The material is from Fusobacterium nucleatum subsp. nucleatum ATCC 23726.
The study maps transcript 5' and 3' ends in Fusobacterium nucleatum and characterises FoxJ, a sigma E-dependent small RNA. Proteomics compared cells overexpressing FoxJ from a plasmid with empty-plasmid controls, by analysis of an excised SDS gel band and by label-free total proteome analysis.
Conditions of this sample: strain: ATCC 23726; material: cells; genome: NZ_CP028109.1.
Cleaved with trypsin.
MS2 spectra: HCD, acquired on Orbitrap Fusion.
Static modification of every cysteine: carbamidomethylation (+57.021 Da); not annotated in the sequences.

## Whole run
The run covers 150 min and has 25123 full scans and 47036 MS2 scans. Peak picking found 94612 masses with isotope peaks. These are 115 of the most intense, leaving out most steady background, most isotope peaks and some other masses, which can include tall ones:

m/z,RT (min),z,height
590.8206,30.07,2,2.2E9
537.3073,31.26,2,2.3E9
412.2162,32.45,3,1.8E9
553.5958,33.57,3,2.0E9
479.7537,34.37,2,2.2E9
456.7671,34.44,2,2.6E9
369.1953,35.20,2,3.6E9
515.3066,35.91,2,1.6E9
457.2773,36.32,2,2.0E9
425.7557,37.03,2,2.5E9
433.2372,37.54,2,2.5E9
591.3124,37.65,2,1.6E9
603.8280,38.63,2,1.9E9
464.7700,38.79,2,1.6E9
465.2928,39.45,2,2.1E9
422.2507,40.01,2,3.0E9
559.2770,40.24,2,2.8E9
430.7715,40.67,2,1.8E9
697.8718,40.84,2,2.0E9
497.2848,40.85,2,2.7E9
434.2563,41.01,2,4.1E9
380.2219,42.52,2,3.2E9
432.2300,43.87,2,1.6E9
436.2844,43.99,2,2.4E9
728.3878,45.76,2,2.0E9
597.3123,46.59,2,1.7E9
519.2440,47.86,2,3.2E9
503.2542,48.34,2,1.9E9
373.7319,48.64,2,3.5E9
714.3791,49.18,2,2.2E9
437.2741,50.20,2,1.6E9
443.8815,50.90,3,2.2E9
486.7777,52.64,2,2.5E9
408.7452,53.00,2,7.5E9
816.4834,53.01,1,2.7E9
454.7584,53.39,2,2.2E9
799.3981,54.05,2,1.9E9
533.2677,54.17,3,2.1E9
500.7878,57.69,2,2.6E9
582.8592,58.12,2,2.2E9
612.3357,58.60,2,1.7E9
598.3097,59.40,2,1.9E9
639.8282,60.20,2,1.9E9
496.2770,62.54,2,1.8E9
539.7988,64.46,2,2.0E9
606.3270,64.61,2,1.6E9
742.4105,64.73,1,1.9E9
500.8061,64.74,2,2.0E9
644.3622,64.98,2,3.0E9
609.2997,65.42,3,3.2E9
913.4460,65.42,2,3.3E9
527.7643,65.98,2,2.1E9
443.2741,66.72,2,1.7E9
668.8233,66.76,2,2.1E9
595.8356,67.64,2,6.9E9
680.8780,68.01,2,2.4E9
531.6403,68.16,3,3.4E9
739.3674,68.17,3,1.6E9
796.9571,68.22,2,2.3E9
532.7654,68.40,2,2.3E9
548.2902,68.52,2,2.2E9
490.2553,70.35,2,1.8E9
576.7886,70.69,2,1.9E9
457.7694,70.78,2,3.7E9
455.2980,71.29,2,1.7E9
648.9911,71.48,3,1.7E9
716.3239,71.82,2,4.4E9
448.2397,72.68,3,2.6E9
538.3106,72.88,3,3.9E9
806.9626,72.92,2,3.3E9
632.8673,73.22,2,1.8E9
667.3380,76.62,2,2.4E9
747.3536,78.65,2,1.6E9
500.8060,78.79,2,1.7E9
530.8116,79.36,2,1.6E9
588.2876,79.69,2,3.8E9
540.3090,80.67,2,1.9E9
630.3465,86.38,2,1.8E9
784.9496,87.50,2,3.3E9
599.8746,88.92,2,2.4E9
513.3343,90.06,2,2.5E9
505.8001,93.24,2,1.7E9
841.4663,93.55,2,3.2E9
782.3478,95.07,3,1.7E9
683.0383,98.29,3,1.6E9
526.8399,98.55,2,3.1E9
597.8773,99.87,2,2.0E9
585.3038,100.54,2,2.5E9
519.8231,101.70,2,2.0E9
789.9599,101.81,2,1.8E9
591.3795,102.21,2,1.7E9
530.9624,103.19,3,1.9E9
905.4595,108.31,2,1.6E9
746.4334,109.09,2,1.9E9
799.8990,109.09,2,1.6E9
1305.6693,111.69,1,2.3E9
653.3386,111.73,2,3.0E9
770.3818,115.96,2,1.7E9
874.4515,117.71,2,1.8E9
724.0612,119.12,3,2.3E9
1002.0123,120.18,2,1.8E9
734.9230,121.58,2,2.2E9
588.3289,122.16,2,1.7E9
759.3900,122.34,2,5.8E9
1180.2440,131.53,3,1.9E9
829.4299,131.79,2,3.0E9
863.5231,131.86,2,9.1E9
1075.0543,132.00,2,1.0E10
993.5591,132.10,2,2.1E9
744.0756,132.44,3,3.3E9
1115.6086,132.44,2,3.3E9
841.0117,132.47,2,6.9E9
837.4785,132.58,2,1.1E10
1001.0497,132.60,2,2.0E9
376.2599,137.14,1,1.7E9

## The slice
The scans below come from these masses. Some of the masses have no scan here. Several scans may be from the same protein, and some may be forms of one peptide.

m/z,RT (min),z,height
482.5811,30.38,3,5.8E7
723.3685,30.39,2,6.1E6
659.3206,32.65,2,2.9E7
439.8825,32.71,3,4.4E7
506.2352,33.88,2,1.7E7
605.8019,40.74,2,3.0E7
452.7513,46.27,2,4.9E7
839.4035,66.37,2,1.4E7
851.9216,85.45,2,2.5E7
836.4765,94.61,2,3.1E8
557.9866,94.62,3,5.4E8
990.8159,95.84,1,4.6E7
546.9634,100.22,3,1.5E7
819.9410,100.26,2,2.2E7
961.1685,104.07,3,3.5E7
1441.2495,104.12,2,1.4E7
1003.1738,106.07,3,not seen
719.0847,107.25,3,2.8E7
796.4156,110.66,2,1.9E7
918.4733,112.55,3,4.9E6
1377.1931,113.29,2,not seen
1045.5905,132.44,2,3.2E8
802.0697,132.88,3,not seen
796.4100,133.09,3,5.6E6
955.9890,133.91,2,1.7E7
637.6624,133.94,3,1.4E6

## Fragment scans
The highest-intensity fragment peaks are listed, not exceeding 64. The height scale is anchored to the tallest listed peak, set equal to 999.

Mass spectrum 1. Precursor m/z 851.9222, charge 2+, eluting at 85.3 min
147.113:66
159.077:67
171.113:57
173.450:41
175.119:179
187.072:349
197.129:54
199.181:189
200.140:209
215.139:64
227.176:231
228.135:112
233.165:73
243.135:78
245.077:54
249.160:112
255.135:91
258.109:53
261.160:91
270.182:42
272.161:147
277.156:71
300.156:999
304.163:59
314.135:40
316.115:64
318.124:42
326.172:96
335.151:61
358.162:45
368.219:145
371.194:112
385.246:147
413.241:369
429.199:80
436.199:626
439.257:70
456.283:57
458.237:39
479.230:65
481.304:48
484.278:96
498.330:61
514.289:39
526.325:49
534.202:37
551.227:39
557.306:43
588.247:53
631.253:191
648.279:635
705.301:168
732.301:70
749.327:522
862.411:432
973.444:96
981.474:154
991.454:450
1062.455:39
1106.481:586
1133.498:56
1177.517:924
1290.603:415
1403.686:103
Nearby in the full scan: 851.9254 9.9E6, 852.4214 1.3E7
Potential peptides: {"GEILLADEITPDTCR": "99%"}
Protein: Phosphoribosylaminoimidazole-succinocarboxamide synthase (purC, Q8REV1)
What each peak is:
175.119 → y1
335.151 → y2
436.199 → y3
551.227 → y4
648.279 → y5
749.327 → y6
862.411 → y7
991.454 → y8
1106.481 → y9
1177.517 → y10
1290.603 → y11
1403.686 → y12
187.072 → b2
300.156 → b3
413.241 → b4
526.325 → b5
318.124 → y2-NH3
534.202 → y4-NH3
631.253 → y5-NH3
732.301 → y6-NH3
973.444 → y8-H2O
159.077 → a2
272.161 → a3
385.246 → a4
498.330 → a5
197.129 → internal-IT-H2O
199.181 → internal-IL-CO
215.139 → internal-IT
227.176 → internal-IL
243.135 → internal-EI
245.077 → internal-DE
314.135 → internal-TPD
316.115 → internal-ADE
358.162 → internal-DEI
429.199 → internal-LADE

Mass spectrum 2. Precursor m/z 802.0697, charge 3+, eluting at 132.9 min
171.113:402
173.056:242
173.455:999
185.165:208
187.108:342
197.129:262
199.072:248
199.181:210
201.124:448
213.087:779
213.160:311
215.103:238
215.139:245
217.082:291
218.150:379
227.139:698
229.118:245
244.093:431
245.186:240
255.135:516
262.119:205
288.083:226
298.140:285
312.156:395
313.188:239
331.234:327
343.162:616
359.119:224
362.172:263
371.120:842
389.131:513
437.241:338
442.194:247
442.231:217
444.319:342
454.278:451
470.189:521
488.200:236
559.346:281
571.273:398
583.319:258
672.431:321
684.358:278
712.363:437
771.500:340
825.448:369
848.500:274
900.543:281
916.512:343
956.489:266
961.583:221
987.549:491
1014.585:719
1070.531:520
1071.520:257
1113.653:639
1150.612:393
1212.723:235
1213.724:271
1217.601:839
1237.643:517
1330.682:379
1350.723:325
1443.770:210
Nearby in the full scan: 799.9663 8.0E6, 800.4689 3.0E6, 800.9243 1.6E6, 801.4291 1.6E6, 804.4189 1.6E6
Potential peptides: {"GIM[Oxidation]N[Deamidated]NEITALIFNMLEEHGIK": "45%", "GIM[Oxidation]NN[Deamidated]EITALIFNMLEEHGIK": "35%", "GIM[Oxidation]NNEITALIFNMLEEHGIK at M+1": "10%"}
A deamidated peptide is hard to tell from a heavier isotope of the unmodified one.
Protein: Phosphoribosylaminoimidazole-succinocarboxamide synthase (purC, Q8REV1)
What each peak is (first sequence):
454.278 → y4
583.319 → y5
712.363 → y6
825.448 → y7
956.489 → y8
1070.531 → y9
1217.601 → y10
1330.682 → y11
1443.770 → y12
171.113 → b2

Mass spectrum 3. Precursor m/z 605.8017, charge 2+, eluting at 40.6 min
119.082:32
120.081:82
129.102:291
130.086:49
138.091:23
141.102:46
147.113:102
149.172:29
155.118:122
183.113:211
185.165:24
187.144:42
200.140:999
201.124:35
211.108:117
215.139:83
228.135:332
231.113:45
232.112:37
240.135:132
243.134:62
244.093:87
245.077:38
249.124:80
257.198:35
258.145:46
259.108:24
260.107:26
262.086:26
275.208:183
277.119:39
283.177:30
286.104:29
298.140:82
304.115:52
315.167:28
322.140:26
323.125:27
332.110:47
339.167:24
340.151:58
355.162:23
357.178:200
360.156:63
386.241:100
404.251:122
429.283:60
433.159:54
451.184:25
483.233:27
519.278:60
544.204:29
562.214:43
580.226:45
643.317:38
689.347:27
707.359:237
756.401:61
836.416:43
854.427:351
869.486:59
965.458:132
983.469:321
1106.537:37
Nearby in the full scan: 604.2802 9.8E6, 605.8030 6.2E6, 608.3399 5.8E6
Potential peptides: {"NLEFTSDEKK": "99%"}
Protein: Nucleotide sugar dehydrogenase (wbtE, D5RFH2)
What each peak is:
147.113 → y1
275.208 → y2
404.251 → y3
519.278 → y4
707.359 → y6
854.427 → y7
983.469 → y8
228.135 → b2
357.178 → b3
129.102 → y1-H2O
130.086 → y1-NH3
257.198 → y2-H2O
386.241 → y3-H2O
689.347 → y6-H2O
836.416 → y7-H2O
965.458 → y8-H2O
483.233 → y8-H2O^2
211.108 → b2-NH3
339.167 → b3-H2O
340.151 → b3-NH3
200.140 → a2
215.139 → internal-LE-CO
231.113 → internal-FT-H2O
240.135 → internal-EK-H2O
243.134 → internal-LE
245.077 → internal-DE
249.124 → internal-FT
258.145 → internal-EK
259.108 → internal-EF-H2O
277.119 → internal-EF
286.104 → internal-TSD-H2O
304.115 → internal-TSD
332.110 → internal-SDE
433.159 → internal-TSDE
451.184 → internal-FTSD
120.081 → imm F

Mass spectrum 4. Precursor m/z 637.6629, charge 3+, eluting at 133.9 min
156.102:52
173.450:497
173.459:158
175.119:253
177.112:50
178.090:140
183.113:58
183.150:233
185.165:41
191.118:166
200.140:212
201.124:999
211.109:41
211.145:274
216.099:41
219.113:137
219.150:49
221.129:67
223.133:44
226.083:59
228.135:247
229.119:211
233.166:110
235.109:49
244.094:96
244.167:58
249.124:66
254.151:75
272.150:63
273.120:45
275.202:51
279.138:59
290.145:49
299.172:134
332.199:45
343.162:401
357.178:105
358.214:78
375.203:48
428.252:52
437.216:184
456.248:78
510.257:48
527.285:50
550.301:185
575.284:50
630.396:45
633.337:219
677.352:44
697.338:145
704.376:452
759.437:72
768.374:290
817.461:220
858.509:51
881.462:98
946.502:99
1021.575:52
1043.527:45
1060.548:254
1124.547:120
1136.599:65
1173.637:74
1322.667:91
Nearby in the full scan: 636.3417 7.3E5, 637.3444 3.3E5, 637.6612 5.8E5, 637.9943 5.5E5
Potential peptides: {"DINIAFINELAM[Oxidation]IFDR": "99%"}
Protein: Nucleotide sugar dehydrogenase (wbtE, D5RFH2)
What each peak is:
175.119 → y1
290.145 → y2
437.216 → y3
219.113 → y3^2
550.301 → y4
697.338 → y5
768.374 → y6
881.462 → y7
1124.547 → y9
229.119 → b2
343.162 → b3
456.248 → b4
527.285 → b5
273.120 → y2-NH3
633.337 → y5-CH4SO
704.376 → y6-CH4SO
817.461 → y7-CH4SO
946.502 → y8-CH4SO
1060.548 → y9-CH4SO
1173.637 → y10-CH4SO
211.109 → b2-H2O
510.257 → b5-NH3
201.124 → a2
428.252 → a4
299.172 → internal-NIA
332.199 → internal-IAF
357.178 → internal-INE
375.203 → internal-FIN

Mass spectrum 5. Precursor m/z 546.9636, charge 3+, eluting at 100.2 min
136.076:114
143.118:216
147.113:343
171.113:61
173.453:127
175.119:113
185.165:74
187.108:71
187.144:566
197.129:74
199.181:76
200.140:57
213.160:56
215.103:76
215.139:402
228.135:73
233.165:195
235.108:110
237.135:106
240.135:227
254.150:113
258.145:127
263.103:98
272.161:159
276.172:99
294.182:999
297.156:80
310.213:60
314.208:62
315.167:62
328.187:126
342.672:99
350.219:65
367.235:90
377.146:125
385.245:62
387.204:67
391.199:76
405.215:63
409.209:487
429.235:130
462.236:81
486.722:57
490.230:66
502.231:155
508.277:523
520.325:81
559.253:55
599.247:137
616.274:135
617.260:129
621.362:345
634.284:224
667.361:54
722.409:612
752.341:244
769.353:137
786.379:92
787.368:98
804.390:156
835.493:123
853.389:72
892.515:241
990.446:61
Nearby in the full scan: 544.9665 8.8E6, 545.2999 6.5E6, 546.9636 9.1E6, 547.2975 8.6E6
Potential peptides: {"EKFDNIGITLVDFK": "99%"}
Protein: Phosphoribosylaminoimidazole-succinocarboxamide synthase (purC, Q8REV1)
What each peak is:
147.113 → y1
294.182 → y2
409.209 → y3
508.277 → y4
621.362 → y5
722.409 → y6
835.493 → y7
892.515 → y8
258.145 → b2
405.215 → b3
634.284 → b5
804.390 → b7
276.172 → y2-H2O
391.199 → y3-H2O
240.135 → b2-H2O
387.204 → b3-H2O
502.231 → b4-H2O
616.274 → b5-H2O
617.260 → b5-NH3
786.379 → b7-H2O
787.368 → b7-NH3
143.118 → internal-IG-CO
171.113 → internal-IG
185.165 → internal-LV-CO
187.108 → internal-VD-CO
187.144 → internal-IT-CO
197.129 → internal-IT-H2O
200.140 → internal-NI-CO
213.160 → internal-LV
215.103 → internal-VD
215.139 → internal-IT
228.135 → internal-NI
235.108 → internal-FD-CO
254.150 → internal-GIT-H2O
263.103 → internal-FD
272.161 → internal-GIT
314.208 → internal-TLV
328.187 → internal-LVD
377.146 → internal-FDN
385.245 → internal-IGIT
429.235 → internal-TLVD
490.230 → internal-FDNI

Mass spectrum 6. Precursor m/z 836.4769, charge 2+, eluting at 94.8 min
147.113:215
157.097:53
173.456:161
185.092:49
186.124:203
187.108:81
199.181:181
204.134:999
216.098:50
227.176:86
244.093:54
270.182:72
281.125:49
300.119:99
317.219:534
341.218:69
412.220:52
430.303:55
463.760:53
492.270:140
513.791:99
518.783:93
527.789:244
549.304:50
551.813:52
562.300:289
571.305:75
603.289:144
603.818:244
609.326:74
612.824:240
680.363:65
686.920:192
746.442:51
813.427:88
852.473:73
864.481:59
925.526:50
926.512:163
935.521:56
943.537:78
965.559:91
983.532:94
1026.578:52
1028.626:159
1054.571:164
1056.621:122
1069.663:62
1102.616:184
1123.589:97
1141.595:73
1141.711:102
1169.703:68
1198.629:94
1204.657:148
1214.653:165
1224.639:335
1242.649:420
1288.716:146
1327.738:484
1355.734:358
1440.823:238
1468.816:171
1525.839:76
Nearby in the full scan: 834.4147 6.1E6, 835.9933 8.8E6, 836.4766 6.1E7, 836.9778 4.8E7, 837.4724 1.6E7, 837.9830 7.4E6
Potential peptides: {"SPDFRPLIGASTIIGK": "99%"}
Protein: Nucleotide sugar dehydrogenase (wbtE, D5RFH2)
What each peak is:
147.113 → y1
204.134 → y2
317.219 → y3
430.303 → y4
746.442 → y8
1069.663 → y11
686.920 → y13^2
185.092 → b2
300.119 → b3
603.289 → b5
813.427 → b7
926.512 → b8
463.760 → b8^2
983.532 → b9
492.270 → b9^2
1054.571 → b10
527.789 → b10^2
1141.595 → b11
571.305 → b11^2
1242.649 → b12
1355.734 → b13
1468.816 → b14
1525.839 → b15
186.124 → y2-H2O
187.108 → y2-NH3
518.783 → b10-H2O^2
1123.589 → b11-H2O
562.300 → b11-H2O^2
1224.639 → b12-H2O
612.824 → b12-H2O^2
157.097 → a2
1026.578 → a10
1214.653 → a12
1327.738 → a13
1440.823 → a14
199.181 → internal-LI-CO
216.098 → internal-GAS
227.176 → internal-LI

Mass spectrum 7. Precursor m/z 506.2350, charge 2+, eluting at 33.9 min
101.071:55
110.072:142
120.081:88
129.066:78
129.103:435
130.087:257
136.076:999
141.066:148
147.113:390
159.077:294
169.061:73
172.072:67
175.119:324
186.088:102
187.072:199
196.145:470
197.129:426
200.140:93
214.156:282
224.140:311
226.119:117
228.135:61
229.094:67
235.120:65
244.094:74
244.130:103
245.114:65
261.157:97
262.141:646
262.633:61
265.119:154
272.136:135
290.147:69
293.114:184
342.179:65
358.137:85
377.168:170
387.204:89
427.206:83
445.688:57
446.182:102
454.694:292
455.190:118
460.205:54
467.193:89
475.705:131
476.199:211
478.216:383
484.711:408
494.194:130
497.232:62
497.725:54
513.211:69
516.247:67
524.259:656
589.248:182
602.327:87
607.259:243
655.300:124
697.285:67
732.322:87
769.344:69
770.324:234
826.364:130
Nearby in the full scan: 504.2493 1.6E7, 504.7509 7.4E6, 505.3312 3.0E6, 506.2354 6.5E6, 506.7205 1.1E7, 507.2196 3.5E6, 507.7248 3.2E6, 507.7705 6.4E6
Potential peptides: {"QLYETDDK": "99%"}
Protein: Phosphoribosylaminoimidazole-succinocarboxamide synthase (purC, Q8REV1)
What each peak is:
147.113 → y1
262.141 → y2
377.168 → y3
478.216 → y4
607.259 → y5
770.324 → y6
129.103 → y1-H2O
130.087 → y1-NH3
244.130 → y2-H2O
245.114 → y2-NH3
460.205 → y4-H2O
589.248 → y5-H2O
224.140 → b2-H2O
387.204 → b3-H2O
516.247 → b4-H2O
732.322 → b6-H2O
101.071 → a1
214.156 → a2
497.232 → prec-H2O^2
497.725 → prec-NH3^2
265.119 → internal-YE-CO
293.114 → internal-YE
136.076 → imm Y

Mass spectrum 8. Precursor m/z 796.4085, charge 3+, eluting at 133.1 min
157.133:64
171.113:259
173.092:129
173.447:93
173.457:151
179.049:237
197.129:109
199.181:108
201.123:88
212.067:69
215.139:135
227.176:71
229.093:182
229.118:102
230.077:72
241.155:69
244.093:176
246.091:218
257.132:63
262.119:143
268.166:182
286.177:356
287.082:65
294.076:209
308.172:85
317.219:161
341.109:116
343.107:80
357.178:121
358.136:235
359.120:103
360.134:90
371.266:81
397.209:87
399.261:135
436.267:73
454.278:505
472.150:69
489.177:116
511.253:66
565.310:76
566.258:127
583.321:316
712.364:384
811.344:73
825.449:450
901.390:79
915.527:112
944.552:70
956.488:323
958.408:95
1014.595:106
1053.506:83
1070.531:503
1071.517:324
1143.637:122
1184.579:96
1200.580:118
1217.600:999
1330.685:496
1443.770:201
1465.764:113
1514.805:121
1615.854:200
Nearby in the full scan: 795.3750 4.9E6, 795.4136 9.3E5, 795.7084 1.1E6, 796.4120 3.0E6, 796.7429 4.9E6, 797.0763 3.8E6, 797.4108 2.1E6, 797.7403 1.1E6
Potential peptides: {"GIMNNEITALIFNMLEEHGIK": "99%"}
Protein: Phosphoribosylaminoimidazole-succinocarboxamide synthase (purC, Q8REV1)
What each peak is:
317.219 → y3
454.278 → y4
583.321 → y5
712.364 → y6
825.449 → y7
956.488 → y8
1070.531 → y9
1217.600 → y10
1330.685 → y11
1443.770 → y12
1514.805 → y13
1615.854 → y14
171.113 → b2
436.267 → y4-H2O
565.310 → y5-H2O
1053.506 → y9-NH3
1200.580 → y10-NH3
173.092 → internal-TA
197.129 → internal-IT-H2O
199.181 → internal-LI-CO
215.139 → internal-IT
227.176 → internal-LI
229.093 → internal-NN
244.093 → internal-NE
246.091 → internal-MN
262.119 → internal-FN
268.166 → internal-ITA-H2O
286.177 → internal-ITA
308.172 → internal-HGI
357.178 → internal-NEI
358.136 → internal-NNE
360.134 → internal-MNN
399.261 → internal-ITAL
489.177 → internal-MNNE

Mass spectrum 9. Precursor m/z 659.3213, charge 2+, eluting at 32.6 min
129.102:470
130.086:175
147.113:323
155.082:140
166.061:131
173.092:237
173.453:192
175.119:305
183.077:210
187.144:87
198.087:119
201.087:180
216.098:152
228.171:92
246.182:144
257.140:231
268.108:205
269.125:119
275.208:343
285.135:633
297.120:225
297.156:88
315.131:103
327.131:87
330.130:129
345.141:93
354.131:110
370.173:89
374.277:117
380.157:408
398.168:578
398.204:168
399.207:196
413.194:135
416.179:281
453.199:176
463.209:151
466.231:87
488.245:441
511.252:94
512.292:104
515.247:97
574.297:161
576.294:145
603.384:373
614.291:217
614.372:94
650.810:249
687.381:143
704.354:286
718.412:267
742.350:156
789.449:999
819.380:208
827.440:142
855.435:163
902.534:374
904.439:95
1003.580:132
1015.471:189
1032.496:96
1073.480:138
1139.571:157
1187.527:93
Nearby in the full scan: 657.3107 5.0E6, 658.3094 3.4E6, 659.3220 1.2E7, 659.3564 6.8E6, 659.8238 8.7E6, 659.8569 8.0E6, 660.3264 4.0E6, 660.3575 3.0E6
Potential peptides: {"LNDRDQLCQR": "99%"}
Protein: Phosphoribosylaminoimidazole-succinocarboxamide synthase (purC, Q8REV1)
What each peak is:
175.119 → y1
463.209 → y3
576.294 → y4
704.354 → y5
819.380 → y6
488.245 → y7^2
614.291 → b5
742.350 → b6
855.435 → b7
1015.471 → b8
1073.480 → y8-NH3
1187.527 → y9-NH3
827.440 → a7
650.810 → prec-NH3^2
Probably co-isolated: EANTIADGTAVKK [z=2] - y1 147.113, b2 201.087, y2 275.208, b3 315.131, y3 374.277, b4 416.179, y6 603.384, y7 718.412, y8 789.449, y9 902.534, y10 1003.580

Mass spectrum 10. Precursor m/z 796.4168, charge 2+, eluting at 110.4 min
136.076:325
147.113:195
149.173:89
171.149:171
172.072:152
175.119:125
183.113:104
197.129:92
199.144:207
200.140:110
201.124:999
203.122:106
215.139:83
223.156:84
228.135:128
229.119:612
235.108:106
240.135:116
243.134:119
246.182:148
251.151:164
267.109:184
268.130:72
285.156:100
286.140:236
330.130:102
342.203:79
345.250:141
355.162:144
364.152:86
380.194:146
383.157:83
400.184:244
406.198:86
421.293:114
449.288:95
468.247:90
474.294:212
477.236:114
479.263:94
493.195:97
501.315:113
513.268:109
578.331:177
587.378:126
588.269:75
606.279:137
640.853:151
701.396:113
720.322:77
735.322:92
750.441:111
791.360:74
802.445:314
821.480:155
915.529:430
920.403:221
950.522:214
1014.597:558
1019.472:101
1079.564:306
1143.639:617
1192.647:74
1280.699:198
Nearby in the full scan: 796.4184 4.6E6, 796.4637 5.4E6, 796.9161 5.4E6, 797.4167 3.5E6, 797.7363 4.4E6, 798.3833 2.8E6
Potential peptides: {"DLGNIEEAYIEVVK": "99%"}
Protein: Phosphoribosylaminoimidazole-succinocarboxamide synthase (purC, Q8REV1)
What each peak is:
147.113 → y1
246.182 → y2
345.250 → y3
474.294 → y4
587.378 → y5
750.441 → y6
821.480 → y7
950.522 → y8
1079.564 → y9
1192.647 → y10
229.119 → b2
286.140 → b3
400.184 → b4
513.268 → b5
268.130 → b3-H2O
383.157 → b4-NH3
201.124 → a2
285.156 → internal-LGN
330.130 → internal-EEA
342.203 → internal-IEV
364.152 → internal-EAY
406.198 → internal-YIE
477.236 → internal-EAYI
493.195 → internal-EEAY
136.076 → imm Y
Probably co-isolated: KEEDFAAEVAAQING [z=2] - b6 720.322, b7 791.360, b8 920.403, b9 1019.472

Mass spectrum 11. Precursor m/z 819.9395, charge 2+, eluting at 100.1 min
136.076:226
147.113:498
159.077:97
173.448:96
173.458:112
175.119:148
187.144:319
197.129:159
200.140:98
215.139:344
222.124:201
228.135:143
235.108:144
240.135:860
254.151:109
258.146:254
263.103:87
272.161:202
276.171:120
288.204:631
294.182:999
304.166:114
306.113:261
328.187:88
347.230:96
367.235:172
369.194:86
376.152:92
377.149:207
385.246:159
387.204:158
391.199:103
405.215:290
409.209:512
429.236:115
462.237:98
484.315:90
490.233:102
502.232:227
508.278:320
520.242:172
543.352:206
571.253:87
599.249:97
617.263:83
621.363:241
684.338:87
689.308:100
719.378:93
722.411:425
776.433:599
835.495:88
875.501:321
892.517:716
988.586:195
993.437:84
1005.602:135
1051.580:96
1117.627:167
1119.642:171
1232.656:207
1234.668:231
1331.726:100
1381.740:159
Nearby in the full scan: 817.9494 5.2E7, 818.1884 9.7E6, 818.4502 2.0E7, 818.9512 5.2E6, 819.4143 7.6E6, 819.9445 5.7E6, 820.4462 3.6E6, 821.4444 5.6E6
Same neutral mass as scan 5, in a different charge state and at about the same time. Recurring here: that scan's y1, y2, y3, y4, y5, y6, y7 and y8.
Potential peptides: {"EKFDNIGITLVDFK": "99%"}
Protein: Phosphoribosylaminoimidazole-succinocarboxamide synthase (purC, Q8REV1)
What each peak is:
147.113 → y1
294.182 → y2
409.209 → y3
508.278 → y4
621.363 → y5
722.411 → y6
835.495 → y7
892.517 → y8
1005.602 → y9
1119.642 → y10
1234.668 → y11
1381.740 → y12
258.146 → b2
405.215 → b3
520.242 → b4
276.171 → y2-H2O
391.199 → y3-H2O
240.135 → b2-H2O
387.204 → b3-H2O
502.232 → b4-H2O
617.263 → b5-NH3
187.144 → internal-IT-CO
197.129 → internal-IT-H2O
200.140 → internal-NI-CO
215.139 → internal-IT
228.135 → internal-NI
235.108 → internal-FD-CO
254.151 → internal-GIT-H2O
263.103 → internal-FD
272.161 → internal-GIT
328.187 → internal-LVD
377.149 → internal-FDN
385.246 → internal-IGIT
429.236 → internal-TLVD
490.233 → internal-FDNI
Probably co-isolated: TGM[Oxidation]VDEIVPLYDLR [z=2] - b2 159.077, y1 175.119, y2 288.204, b3 306.113, y6 776.433, y7 875.501, y8 988.586, y9 1117.627, y10 1232.656, y11 1331.726

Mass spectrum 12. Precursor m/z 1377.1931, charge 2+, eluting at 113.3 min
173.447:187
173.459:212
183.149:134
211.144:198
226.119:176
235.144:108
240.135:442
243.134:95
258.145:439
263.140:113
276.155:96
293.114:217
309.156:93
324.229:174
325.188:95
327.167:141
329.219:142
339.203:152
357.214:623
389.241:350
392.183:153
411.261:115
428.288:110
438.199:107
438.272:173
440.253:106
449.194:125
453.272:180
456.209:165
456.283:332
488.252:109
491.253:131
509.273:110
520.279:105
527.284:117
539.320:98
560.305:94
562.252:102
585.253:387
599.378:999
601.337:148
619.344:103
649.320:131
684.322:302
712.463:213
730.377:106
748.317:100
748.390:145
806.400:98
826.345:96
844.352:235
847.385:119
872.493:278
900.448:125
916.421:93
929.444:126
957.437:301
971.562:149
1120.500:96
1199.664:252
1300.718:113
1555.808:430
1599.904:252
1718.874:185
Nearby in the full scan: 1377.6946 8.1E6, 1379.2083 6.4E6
Potential peptides: {"GSIVVYESTVYPGATEEVCLPILEK": "90%"}
Protein: Nucleotide sugar dehydrogenase (wbtE, D5RFH2)
What each peak is:
276.155 → y2
389.241 → y3
599.378 → y5
712.463 → y6
872.493 → y7
971.562 → y8
1555.808 → y14
1718.874 → y15
258.145 → b3
357.214 → b4
456.283 → b5
619.344 → b6
748.390 → b7
240.135 → b3-H2O
339.203 → b4-H2O
438.272 → b5-H2O
601.337 → b6-H2O
730.377 → b7-H2O
329.219 → a4
428.288 → a5
183.149 → internal-LP-CO
211.144 → internal-LP
226.119 → internal-PGA
235.144 → internal-VY-CO
243.134 → internal-LE
263.140 → internal-VY
293.114 → internal-YE
324.229 → internal-LPI
327.167 → internal-PGAT
392.183 → internal-VYE
453.272 → internal-PILE
456.209 → internal-PGATE
491.253 → internal-VVYE
585.253 → internal-PGATEE

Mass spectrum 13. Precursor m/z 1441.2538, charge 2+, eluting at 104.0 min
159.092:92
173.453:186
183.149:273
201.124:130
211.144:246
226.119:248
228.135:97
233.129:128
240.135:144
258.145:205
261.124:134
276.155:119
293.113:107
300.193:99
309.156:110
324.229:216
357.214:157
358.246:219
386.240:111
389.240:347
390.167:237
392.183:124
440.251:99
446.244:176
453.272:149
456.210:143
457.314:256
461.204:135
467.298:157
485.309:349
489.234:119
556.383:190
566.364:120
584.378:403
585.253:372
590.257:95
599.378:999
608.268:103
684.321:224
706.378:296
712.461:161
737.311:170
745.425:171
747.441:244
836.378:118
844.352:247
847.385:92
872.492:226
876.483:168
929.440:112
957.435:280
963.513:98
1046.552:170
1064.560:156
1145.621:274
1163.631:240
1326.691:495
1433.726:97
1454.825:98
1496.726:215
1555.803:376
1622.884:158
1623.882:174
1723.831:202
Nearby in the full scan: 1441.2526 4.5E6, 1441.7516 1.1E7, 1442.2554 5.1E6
Relative to scan 12, the neutral mass is about 128.12 Da heavier. The peaks in common include that scan's y2, y3, y5, y6, y7 and y14.
Potential peptides: {"KGSIVVYESTVYPGATEEVCLPILEK": "99%"}
Protein: Nucleotide sugar dehydrogenase (wbtE, D5RFH2)
What each peak is:
276.155 → y2
389.240 → y3
599.378 → y5
712.461 → y6
872.492 → y7
1555.803 → y14
386.240 → b4
485.309 → b5
584.378 → b6
747.441 → b7
876.483 → b8
963.513 → b9
1064.560 → b10
1163.631 → b11
1326.691 → b12
258.145 → y2-H2O
467.298 → b5-H2O
566.364 → b6-H2O
1046.552 → b10-H2O
1145.621 → b11-H2O
358.246 → a4
457.314 → a5
556.383 → a6
183.149 → internal-LP-CO
201.124 → internal-SI
211.144 → internal-LP
226.119 → internal-PGA
233.129 → internal-YP-CO
261.124 → internal-YP
293.113 → internal-YE
300.193 → internal-SIV
324.229 → internal-LPI
357.214 → internal-GSIV
392.183 → internal-VYE
453.272 → internal-PILE
456.210 → internal-PGATE
585.253 → internal-PGATEE

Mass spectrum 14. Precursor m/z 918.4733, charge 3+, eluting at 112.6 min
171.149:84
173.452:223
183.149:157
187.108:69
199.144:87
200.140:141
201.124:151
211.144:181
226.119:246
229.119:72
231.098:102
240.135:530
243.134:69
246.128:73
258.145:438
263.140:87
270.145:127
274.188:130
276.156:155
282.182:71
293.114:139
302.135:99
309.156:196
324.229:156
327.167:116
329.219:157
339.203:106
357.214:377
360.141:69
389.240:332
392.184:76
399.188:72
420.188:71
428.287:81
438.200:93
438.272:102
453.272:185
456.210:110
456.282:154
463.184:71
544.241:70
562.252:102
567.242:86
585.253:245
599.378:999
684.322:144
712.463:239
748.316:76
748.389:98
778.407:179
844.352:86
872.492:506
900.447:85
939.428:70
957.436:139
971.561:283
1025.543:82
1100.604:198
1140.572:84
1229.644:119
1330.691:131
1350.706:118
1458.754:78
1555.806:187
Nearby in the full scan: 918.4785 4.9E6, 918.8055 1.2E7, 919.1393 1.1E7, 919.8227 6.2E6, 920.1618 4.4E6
Same neutral mass as scan 12, in a different charge state. Shared peaks include that scan's b7, y2, y3, y5, y6, y7, y8 and y14.
Potential peptides: {"GSIVVYESTVYPGATEEVCLPILEK": "99%"}
Protein: Nucleotide sugar dehydrogenase (wbtE, D5RFH2)
What each peak is:
276.156 → y2
389.240 → y3
599.378 → y5
712.463 → y6
872.492 → y7
971.561 → y8
1100.604 → y9
1229.644 → y10
1330.691 → y11
1458.754 → y13
1555.806 → y14
778.407 → y14^2
258.145 → b3
357.214 → b4
456.282 → b5
748.389 → b7
240.135 → b3-H2O
339.203 → b4-H2O
438.272 → b5-H2O
329.219 → a4
428.287 → a5
171.149 → internal-VV-CO
183.149 → internal-LP-CO
199.144 → internal-VV
201.124 → internal-SI
211.144 → internal-LP
226.119 → internal-PGA
229.119 → internal-EV
231.098 → internal-TE
243.134 → internal-LE
263.140 → internal-VY
293.114 → internal-YE
302.135 → internal-ATE
324.229 → internal-LPI
327.167 → internal-PGAT
360.141 → internal-TEE
392.184 → internal-VYE
453.272 → internal-PILE
456.210 → internal-PGATE
585.253 → internal-PGATEE

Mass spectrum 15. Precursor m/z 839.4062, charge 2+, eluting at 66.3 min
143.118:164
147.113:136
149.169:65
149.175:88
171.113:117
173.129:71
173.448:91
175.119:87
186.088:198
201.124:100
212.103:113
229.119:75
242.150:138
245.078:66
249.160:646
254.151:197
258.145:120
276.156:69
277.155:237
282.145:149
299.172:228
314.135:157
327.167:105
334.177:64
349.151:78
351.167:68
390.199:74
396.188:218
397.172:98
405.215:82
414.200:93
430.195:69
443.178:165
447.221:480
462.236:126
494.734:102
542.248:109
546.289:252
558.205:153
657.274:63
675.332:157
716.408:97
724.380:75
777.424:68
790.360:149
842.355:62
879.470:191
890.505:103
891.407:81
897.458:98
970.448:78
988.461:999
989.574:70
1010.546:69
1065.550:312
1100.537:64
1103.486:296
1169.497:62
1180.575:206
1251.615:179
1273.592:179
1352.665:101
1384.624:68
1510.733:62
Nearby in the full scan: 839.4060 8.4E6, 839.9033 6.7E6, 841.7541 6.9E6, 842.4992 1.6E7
Potential peptides: {"YLQGIDPTN[Deamidated]EVGNEK": "99%"}
Protein: Nucleotide sugar dehydrogenase (wbtE, D5RFH2)
What each peak is:
147.113 → y1
276.156 → y2
390.199 → y3
447.221 → y4
546.289 → y5
675.332 → y6
790.360 → y7
891.407 → y8
988.461 → y9
494.734 → y9^2
1103.486 → y10
1273.592 → y12
277.155 → b2
405.215 → b3
462.236 → b4
258.145 → y2-H2O
430.195 → y4-NH3
970.448 → y9-H2O
249.160 → a2
143.118 → internal-GI-CO
171.113 → internal-GI
186.088 → internal-QG
201.124 → internal-ID-CO
229.119 → internal-ID
242.150 → internal-LQ
245.078 → internal-N[Deamidated]E
299.172 → internal-LQG
314.135 → internal-DPT
414.200 → internal-QGID
443.178 → internal-PTN[Deamidated]E
542.248 → internal-PTN[Deamidated]EV

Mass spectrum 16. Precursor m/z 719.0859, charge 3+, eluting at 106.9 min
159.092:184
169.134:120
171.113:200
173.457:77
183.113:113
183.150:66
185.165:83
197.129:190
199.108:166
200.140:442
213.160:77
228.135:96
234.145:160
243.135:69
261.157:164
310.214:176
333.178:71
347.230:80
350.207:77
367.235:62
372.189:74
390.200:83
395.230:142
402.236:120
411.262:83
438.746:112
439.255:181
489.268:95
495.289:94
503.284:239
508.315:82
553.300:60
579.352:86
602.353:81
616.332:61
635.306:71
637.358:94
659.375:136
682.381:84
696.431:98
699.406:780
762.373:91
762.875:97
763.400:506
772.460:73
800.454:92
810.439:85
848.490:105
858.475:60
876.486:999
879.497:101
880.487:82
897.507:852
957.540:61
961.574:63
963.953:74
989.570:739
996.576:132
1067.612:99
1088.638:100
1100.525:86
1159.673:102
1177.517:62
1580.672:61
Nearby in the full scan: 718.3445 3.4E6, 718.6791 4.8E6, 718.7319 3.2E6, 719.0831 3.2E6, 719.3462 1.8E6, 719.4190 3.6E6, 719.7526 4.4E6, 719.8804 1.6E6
Potential peptides: {"KISEASFIIVAVPTPVLENK": "99%"}
Protein: Nucleotide sugar dehydrogenase (wbtE, D5RFH2)
What each peak is:
261.157 → y2
390.200 → y3
503.284 → y4
602.353 → y5
699.406 → y6
350.207 → y6^2
800.454 → y7
897.507 → y8
996.576 → y9
1067.612 → y10
957.540 → y18^2
616.332 → b6
763.400 → b7
876.486 → b8
438.746 → b8^2
989.570 → b9
495.289 → b9^2
1088.638 → b10
1159.673 → b11
372.189 → y3-H2O
682.381 → y6-NH3
879.497 → y8-H2O
880.487 → y8-NH3
858.475 → b8-H2O
848.490 → a8
961.574 → a9
169.134 → internal-VP-CO
171.113 → internal-VA
185.165 → internal-IV-CO
197.129 → internal-VP
199.108 → internal-PT
213.160 → internal-IV
243.135 → internal-LE
310.214 → internal-PVL
367.235 → internal-VAVP
395.230 → internal-VPTP
411.262 → internal-TPVL
439.255 → internal-PVLE
508.315 → internal-PTPVL
553.300 → internal-PVLEN
637.358 → internal-PTPVLE

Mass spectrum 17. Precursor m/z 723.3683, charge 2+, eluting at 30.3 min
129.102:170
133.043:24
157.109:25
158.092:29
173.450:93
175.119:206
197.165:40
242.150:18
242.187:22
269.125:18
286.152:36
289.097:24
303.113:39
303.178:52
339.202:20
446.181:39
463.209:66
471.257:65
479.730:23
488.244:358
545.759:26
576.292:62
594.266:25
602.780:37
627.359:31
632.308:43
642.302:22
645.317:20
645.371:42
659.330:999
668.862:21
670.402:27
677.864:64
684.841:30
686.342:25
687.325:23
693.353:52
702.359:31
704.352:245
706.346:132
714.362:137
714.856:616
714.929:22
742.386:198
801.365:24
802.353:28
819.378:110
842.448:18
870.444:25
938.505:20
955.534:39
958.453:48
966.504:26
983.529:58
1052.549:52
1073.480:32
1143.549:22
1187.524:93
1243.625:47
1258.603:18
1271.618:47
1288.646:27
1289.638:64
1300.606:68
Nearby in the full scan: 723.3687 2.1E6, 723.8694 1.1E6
Against scan 9, the neutral mass is about 128.09 Da heavier. Shared peaks include scan 9's y1, y3, y4, y5, y6 and y7^2. Shifted by that mass: scan 9's b5 to 742.386 (b6 here), b6 to 870.444 (b7 here), b7 to 983.529 (b8 here), b8 to 1143.549 (b9 here).
Potential peptides: {"KLNDRDQLCQR": "99%"}
Protein: Phosphoribosylaminoimidazole-succinocarboxamide synthase (purC, Q8REV1)
What each peak is:
175.119 → y1
303.178 → y2
463.209 → y3
576.292 → y4
704.352 → y5
819.378 → y6
488.244 → y7^2
545.759 → y8^2
602.780 → y9^2
242.187 → b2
471.257 → b4
627.359 → b5
742.386 → b6
870.444 → b7
983.529 → b8
1143.549 → b9
1271.618 → b10
157.109 → y1-H2O
158.092 → y1-NH3
286.152 → y2-NH3
446.181 → y3-NH3
687.325 → y5-NH3
801.365 → y6-H2O
802.353 → y6-NH3
958.453 → y7-NH3
479.730 → y7-NH3^2
1073.480 → y8-NH3
1187.524 → y9-NH3
594.266 → y9-NH3^2
1300.606 → y10-NH3
339.202 → b3-NH3
966.504 → b8-NH3
842.448 → a7
955.534 → a8
1243.625 → a10
714.362 → prec-H2O^2
714.856 → prec-NH3^2
242.150 → internal-QL
289.097 → internal-CQ
133.043 → imm C(cam)

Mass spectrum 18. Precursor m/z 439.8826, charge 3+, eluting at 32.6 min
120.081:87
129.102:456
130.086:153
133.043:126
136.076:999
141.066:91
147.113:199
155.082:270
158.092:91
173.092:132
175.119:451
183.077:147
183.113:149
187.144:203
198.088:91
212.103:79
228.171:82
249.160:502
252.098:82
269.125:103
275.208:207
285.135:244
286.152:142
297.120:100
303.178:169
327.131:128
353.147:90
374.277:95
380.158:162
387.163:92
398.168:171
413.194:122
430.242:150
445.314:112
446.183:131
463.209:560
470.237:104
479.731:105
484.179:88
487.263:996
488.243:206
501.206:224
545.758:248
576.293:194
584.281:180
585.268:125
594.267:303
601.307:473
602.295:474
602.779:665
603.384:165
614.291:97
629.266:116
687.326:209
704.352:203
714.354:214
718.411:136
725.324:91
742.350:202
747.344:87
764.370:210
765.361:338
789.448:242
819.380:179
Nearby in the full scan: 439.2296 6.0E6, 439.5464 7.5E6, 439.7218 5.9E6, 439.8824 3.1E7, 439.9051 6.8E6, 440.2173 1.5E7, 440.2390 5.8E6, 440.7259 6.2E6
The same neutral mass as scan 9, in a different charge state and at about the same time. Shared peaks include that scan's b5, b6, y1, y3, y4, y5, y6 and y7^2.
Potential peptides: {"LNDRDQLCQR": "99%"}
Protein: Phosphoribosylaminoimidazole-succinocarboxamide synthase (purC, Q8REV1)
What each peak is:
175.119 → y1
303.178 → y2
463.209 → y3
576.293 → y4
704.352 → y5
819.380 → y6
488.243 → y7^2
545.758 → y8^2
602.779 → y9^2
614.291 → b5
742.350 → b6
158.092 → y1-NH3
286.152 → y2-NH3
446.183 → y3-NH3
687.326 → y5-NH3
479.731 → y7-NH3^2
594.267 → y9-NH3^2
725.324 → b6-NH3
714.354 → a6
387.163 → internal-DRD
501.206 → internal-NDRD
133.043 → imm C(cam)
Probably co-isolated: EANTIADGTAVKK [z=3] - y1 147.113, y2 275.208, y3 374.277, y4 445.314, y6 603.384, y7 718.411, y8 789.448

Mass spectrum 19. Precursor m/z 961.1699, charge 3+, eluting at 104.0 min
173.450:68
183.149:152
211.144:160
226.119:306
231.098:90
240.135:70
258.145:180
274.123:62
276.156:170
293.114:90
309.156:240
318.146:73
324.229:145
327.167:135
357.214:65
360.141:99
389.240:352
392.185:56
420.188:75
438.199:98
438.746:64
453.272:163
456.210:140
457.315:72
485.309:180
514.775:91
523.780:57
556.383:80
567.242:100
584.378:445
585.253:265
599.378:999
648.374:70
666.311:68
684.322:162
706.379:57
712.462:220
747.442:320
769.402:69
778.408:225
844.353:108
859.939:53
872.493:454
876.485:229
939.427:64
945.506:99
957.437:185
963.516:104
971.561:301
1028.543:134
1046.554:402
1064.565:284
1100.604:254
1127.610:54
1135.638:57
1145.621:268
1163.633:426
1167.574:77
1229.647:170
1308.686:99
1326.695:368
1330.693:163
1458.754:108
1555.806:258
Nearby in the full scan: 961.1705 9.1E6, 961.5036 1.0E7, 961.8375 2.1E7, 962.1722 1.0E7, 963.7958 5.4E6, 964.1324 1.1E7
Same neutral mass as scan 13, in a different charge state and at about the same time. Recurring here: scan 13's b11, b12, y2, y3, y5, y6, y7 and y14.
Potential peptides: {"KGSIVVYESTVYPGATEEVCLPILEK": "99%"}
Protein: Nucleotide sugar dehydrogenase (wbtE, D5RFH2)
What each peak is:
276.156 → y2
389.240 → y3
599.378 → y5
712.462 → y6
872.493 → y7
971.561 → y8
1100.604 → y9
1229.647 → y10
1330.693 → y11
1458.754 → y13
1555.806 → y14
778.408 → y14^2
859.939 → y15^2
485.309 → b5
584.378 → b6
747.442 → b7
876.485 → b8
438.746 → b8^2
963.516 → b9
1064.565 → b10
1163.633 → b11
1326.695 → b12
258.145 → y2-H2O
769.402 → y14-H2O^2
945.506 → b9-H2O
1046.554 → b10-H2O
523.780 → b10-H2O^2
1145.621 → b11-H2O
1308.686 → b12-H2O
457.315 → a5
556.383 → a6
1135.638 → a11
183.149 → internal-LP-CO
211.144 → internal-LP
226.119 → internal-PGA
231.098 → internal-TE
274.123 → internal-CL
293.114 → internal-YE
318.146 → internal-YPG
324.229 → internal-LPI
327.167 → internal-PGAT
357.214 → internal-GSIV
360.141 → internal-TEE
392.185 → internal-VYE
453.272 → internal-PILE
456.210 → internal-PGATE
585.253 → internal-PGATEE

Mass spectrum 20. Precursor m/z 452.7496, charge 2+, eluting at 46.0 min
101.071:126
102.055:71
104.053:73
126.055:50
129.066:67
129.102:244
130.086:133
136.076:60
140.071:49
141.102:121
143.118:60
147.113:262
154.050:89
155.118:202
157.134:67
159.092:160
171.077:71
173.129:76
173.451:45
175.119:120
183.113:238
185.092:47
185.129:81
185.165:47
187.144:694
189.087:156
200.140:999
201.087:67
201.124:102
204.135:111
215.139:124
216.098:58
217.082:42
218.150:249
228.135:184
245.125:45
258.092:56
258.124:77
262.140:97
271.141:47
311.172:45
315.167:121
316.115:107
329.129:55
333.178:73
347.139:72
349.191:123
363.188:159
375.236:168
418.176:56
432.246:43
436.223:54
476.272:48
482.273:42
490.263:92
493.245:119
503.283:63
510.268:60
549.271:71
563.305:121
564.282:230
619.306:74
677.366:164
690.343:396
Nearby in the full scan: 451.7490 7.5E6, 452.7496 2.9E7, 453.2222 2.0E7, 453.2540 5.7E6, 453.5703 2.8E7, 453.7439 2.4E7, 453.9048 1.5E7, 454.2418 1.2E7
Potential peptides: {"NIIAGSMAK": "99%"}
Protein: Phosphoribosylaminoimidazole-succinocarboxamide synthase (purC, Q8REV1)
What each peak is:
147.113 → y1
218.150 → y2
349.191 → y3
436.223 → y4
493.245 → y5
564.282 → y6
677.366 → y7
228.135 → b2
129.102 → y1-H2O
130.086 → y1-NH3
201.124 → y2-NH3
200.140 → a2
216.098 → internal-AGS
347.139 → internal-AGSM
104.053 → imm M

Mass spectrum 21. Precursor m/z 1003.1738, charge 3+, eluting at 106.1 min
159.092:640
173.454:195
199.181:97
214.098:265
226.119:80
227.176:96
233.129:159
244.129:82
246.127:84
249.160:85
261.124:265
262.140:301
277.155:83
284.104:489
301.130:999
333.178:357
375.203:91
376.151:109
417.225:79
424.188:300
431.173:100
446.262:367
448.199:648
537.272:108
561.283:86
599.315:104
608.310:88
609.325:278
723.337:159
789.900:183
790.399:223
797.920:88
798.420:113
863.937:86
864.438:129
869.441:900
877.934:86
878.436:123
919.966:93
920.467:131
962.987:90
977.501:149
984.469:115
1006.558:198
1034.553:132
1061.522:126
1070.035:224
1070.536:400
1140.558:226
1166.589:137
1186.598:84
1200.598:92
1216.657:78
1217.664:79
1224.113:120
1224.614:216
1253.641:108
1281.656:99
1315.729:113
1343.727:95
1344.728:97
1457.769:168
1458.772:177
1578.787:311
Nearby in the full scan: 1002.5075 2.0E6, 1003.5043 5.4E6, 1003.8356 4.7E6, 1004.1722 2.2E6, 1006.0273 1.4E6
Potential peptides: {"WNFLPYRPGLVGGHCIGVDPYYLADK": "99%"}
Protein: Nucleotide sugar dehydrogenase (wbtE, D5RFH2)
What each peak is:
262.140 → y2
333.178 → y3
446.262 → y4
609.325 → y5
869.441 → y7
984.469 → y8
1140.558 → y10
1253.641 → y11
1224.113 → y22^2
301.130 → b2
448.199 → b3
561.283 → b4
977.501 → b7
1343.727 → b11
1457.769 → b13
797.920 → b14^2
877.934 → b15^2
962.987 → b17^2
1070.035 → b19^2
244.129 → y2-H2O
1166.589 → y21-H2O^2
284.104 → b2-NH3
431.173 → b3-NH3
1061.522 → b19-NH3^2
1315.729 → a11
233.129 → internal-PY-CO
249.160 → internal-YL-CO
261.124 → internal-PY
277.155 → internal-YL
375.203 → internal-NFL
376.151 → internal-DPY
417.225 → internal-PYR
424.188 → internal-PYY
537.272 → internal-PYYL
608.310 → internal-PYYLA
723.337 → internal-PYYLAD
159.092 → imm W
798.420 → b14^2 isotope
878.436 → b15^2 isotope
1070.536 → b19^2 isotope
1224.614 → y22^2 isotope
1344.728 → b11 isotope
1458.772 → b13 isotope

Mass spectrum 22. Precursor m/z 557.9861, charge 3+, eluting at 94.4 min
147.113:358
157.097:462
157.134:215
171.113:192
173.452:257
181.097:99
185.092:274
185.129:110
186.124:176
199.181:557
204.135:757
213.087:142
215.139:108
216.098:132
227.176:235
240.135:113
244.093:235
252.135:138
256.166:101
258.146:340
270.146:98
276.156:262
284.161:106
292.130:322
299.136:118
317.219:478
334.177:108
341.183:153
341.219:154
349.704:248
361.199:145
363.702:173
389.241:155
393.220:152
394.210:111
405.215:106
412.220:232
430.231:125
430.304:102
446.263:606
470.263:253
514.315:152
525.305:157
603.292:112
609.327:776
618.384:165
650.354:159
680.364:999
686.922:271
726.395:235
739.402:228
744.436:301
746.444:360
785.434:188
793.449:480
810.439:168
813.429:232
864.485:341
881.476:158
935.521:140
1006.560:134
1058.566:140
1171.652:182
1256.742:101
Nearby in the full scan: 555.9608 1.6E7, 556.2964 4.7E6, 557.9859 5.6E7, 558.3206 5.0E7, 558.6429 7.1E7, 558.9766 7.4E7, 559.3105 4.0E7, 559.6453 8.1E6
The same neutral mass as scan 6, in a different charge state and at about the same time. The peaks in common include that scan's b5, b7, y1, y2, y3, y4, y8 and y13^2.
Potential peptides: {"SPDFRPLIGASTIIGK": "99%"}
Protein: Nucleotide sugar dehydrogenase (wbtE, D5RFH2)
What each peak is:
147.113 → y1
204.135 → y2
317.219 → y3
430.304 → y4
618.384 → y6
746.444 → y8
686.922 → y13^2
744.436 → y14^2
185.092 → b2
603.292 → b5
813.429 → b7
186.124 → y2-H2O
726.395 → b14-NH3^2
157.097 → a2
785.434 → a7
216.098 → internal-GAS
514.315 → internal-FRPL
Probably co-isolated: IINEPTAAALAYGLEK [z=3] - b2 227.176, y2 276.156, b3 341.219, y3 389.241, y4 446.263, b4 470.263, y5 609.327, y6 680.364, b7 739.402, y7 793.449, b8 810.439, y8 864.485, b9 881.476, y9 935.521, y10 1006.560

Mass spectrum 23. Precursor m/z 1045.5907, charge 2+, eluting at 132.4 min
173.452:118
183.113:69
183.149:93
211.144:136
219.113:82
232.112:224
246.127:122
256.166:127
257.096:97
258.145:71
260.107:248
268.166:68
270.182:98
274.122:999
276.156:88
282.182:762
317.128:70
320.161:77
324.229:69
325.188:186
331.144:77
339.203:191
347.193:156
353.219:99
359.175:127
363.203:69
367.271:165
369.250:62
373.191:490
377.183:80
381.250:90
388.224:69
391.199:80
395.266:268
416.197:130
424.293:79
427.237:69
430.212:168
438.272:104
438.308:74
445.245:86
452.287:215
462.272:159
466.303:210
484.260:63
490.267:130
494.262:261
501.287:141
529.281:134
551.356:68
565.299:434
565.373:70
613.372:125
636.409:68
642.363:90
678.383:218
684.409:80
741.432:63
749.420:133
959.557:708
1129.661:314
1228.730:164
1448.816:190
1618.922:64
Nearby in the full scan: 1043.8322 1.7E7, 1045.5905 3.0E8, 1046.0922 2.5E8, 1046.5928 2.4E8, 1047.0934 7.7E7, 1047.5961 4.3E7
Potential peptides: {"ICVVGLGYVGLPLAIAFAEK": "99%"}
Protein: Nucleotide sugar dehydrogenase (wbtE, D5RFH2)
What each peak is:
276.156 → y2
347.193 → y3
494.262 → y4
565.299 → y5
678.383 → y6
749.420 → y7
959.557 → y9
1129.661 → y11
1228.730 → y12
1448.816 → y14
1618.922 → y16
274.122 → b2
373.191 → b3
529.281 → b5
642.363 → b6
258.145 → y2-H2O
246.127 → a2
501.287 → a5
183.149 → internal-LP-CO
211.144 → internal-LP
219.113 → internal-AF
232.112 → internal-CV-CO
256.166 → internal-VVG
260.107 → internal-CV
268.166 → internal-GLP
270.182 → internal-VGL
282.182 → internal-PLA
320.161 → internal-GYV
324.229 → internal-LPL
359.175 → internal-CVV
369.250 → internal-VVGL
377.183 → internal-GYVG
381.250 → internal-GLPL
391.199 → internal-GLGY
395.266 → internal-LPLA
416.197 → internal-CVVG
466.303 → internal-PLAIA
613.372 → internal-PLAIAF

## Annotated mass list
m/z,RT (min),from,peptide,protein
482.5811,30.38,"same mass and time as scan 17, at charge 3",KLNDRDQLCQR,purC
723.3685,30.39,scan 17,KLNDRDQLCQR,purC
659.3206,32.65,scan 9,LNDRDQLCQR,purC
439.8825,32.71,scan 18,LNDRDQLCQR,purC
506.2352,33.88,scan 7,QLYETDDK,purC
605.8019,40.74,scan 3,NLEFTSDEKK,wbtE
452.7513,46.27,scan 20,NIIAGSMAK,purC
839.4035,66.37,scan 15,YLQGIDPTN[Deamidated]EVGNEK,wbtE
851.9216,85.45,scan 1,GEILLADEITPDTCR,purC
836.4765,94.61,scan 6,SPDFRPLIGASTIIGK,wbtE
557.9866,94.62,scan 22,SPDFRPLIGASTIIGK,wbtE
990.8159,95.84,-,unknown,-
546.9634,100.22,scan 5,EKFDNIGITLVDFK,purC
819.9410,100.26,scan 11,EKFDNIGITLVDFK,purC
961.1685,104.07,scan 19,KGSIVVYESTVYPGATEEVCLPILEK,wbtE
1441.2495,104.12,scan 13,KGSIVVYESTVYPGATEEVCLPILEK,wbtE
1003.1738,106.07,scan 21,WNFLPYRPGLVGGHCIGVDPYYLADK,wbtE
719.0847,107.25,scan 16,KISEASFIIVAVPTPVLENK,wbtE
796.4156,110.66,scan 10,DLGNIEEAYIEVVK,purC
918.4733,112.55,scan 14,GSIVVYESTVYPGATEEVCLPILEK,wbtE
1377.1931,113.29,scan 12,GSIVVYESTVYPGATEEVCLPILEK,wbtE
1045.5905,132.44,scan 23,ICVVGLGYVGLPLAIAFAEK,wbtE
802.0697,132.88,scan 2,GIM[Oxidation]N[Deamidated]NEITALIFNMLEEHGIK (uncertain),purC
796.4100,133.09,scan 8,GIMNNEITALIFNMLEEHGIK,purC
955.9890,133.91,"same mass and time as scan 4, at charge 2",DINIAFINELAM[Oxidation]IFDR,wbtE
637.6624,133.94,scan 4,DINIAFINELAM[Oxidation]IFDR,wbtE

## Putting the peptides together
- Scans 1, 2, 5, 7, 8, 9, 10, 11, 17, 18 and 20: 8 peptides of Phosphoribosylaminoimidazole-succinocarboxamide synthase (purC, Q8REV1). These scans cover residues 14-21, 47-67, 73-83, 95-103, 164-177, 186-200 and 218-231 of its 237 residues.
- Scans 3, 4, 6, 12, 13, 14, 15, 16, 19, 21, 22 and 23: 9 peptides of Nucleotide sugar dehydrogenase (wbtE, D5RFH2). These scans cover residues 7-26, 43-57, 63-107, 111-136, 215-230 and 246-271 of its 432 residues.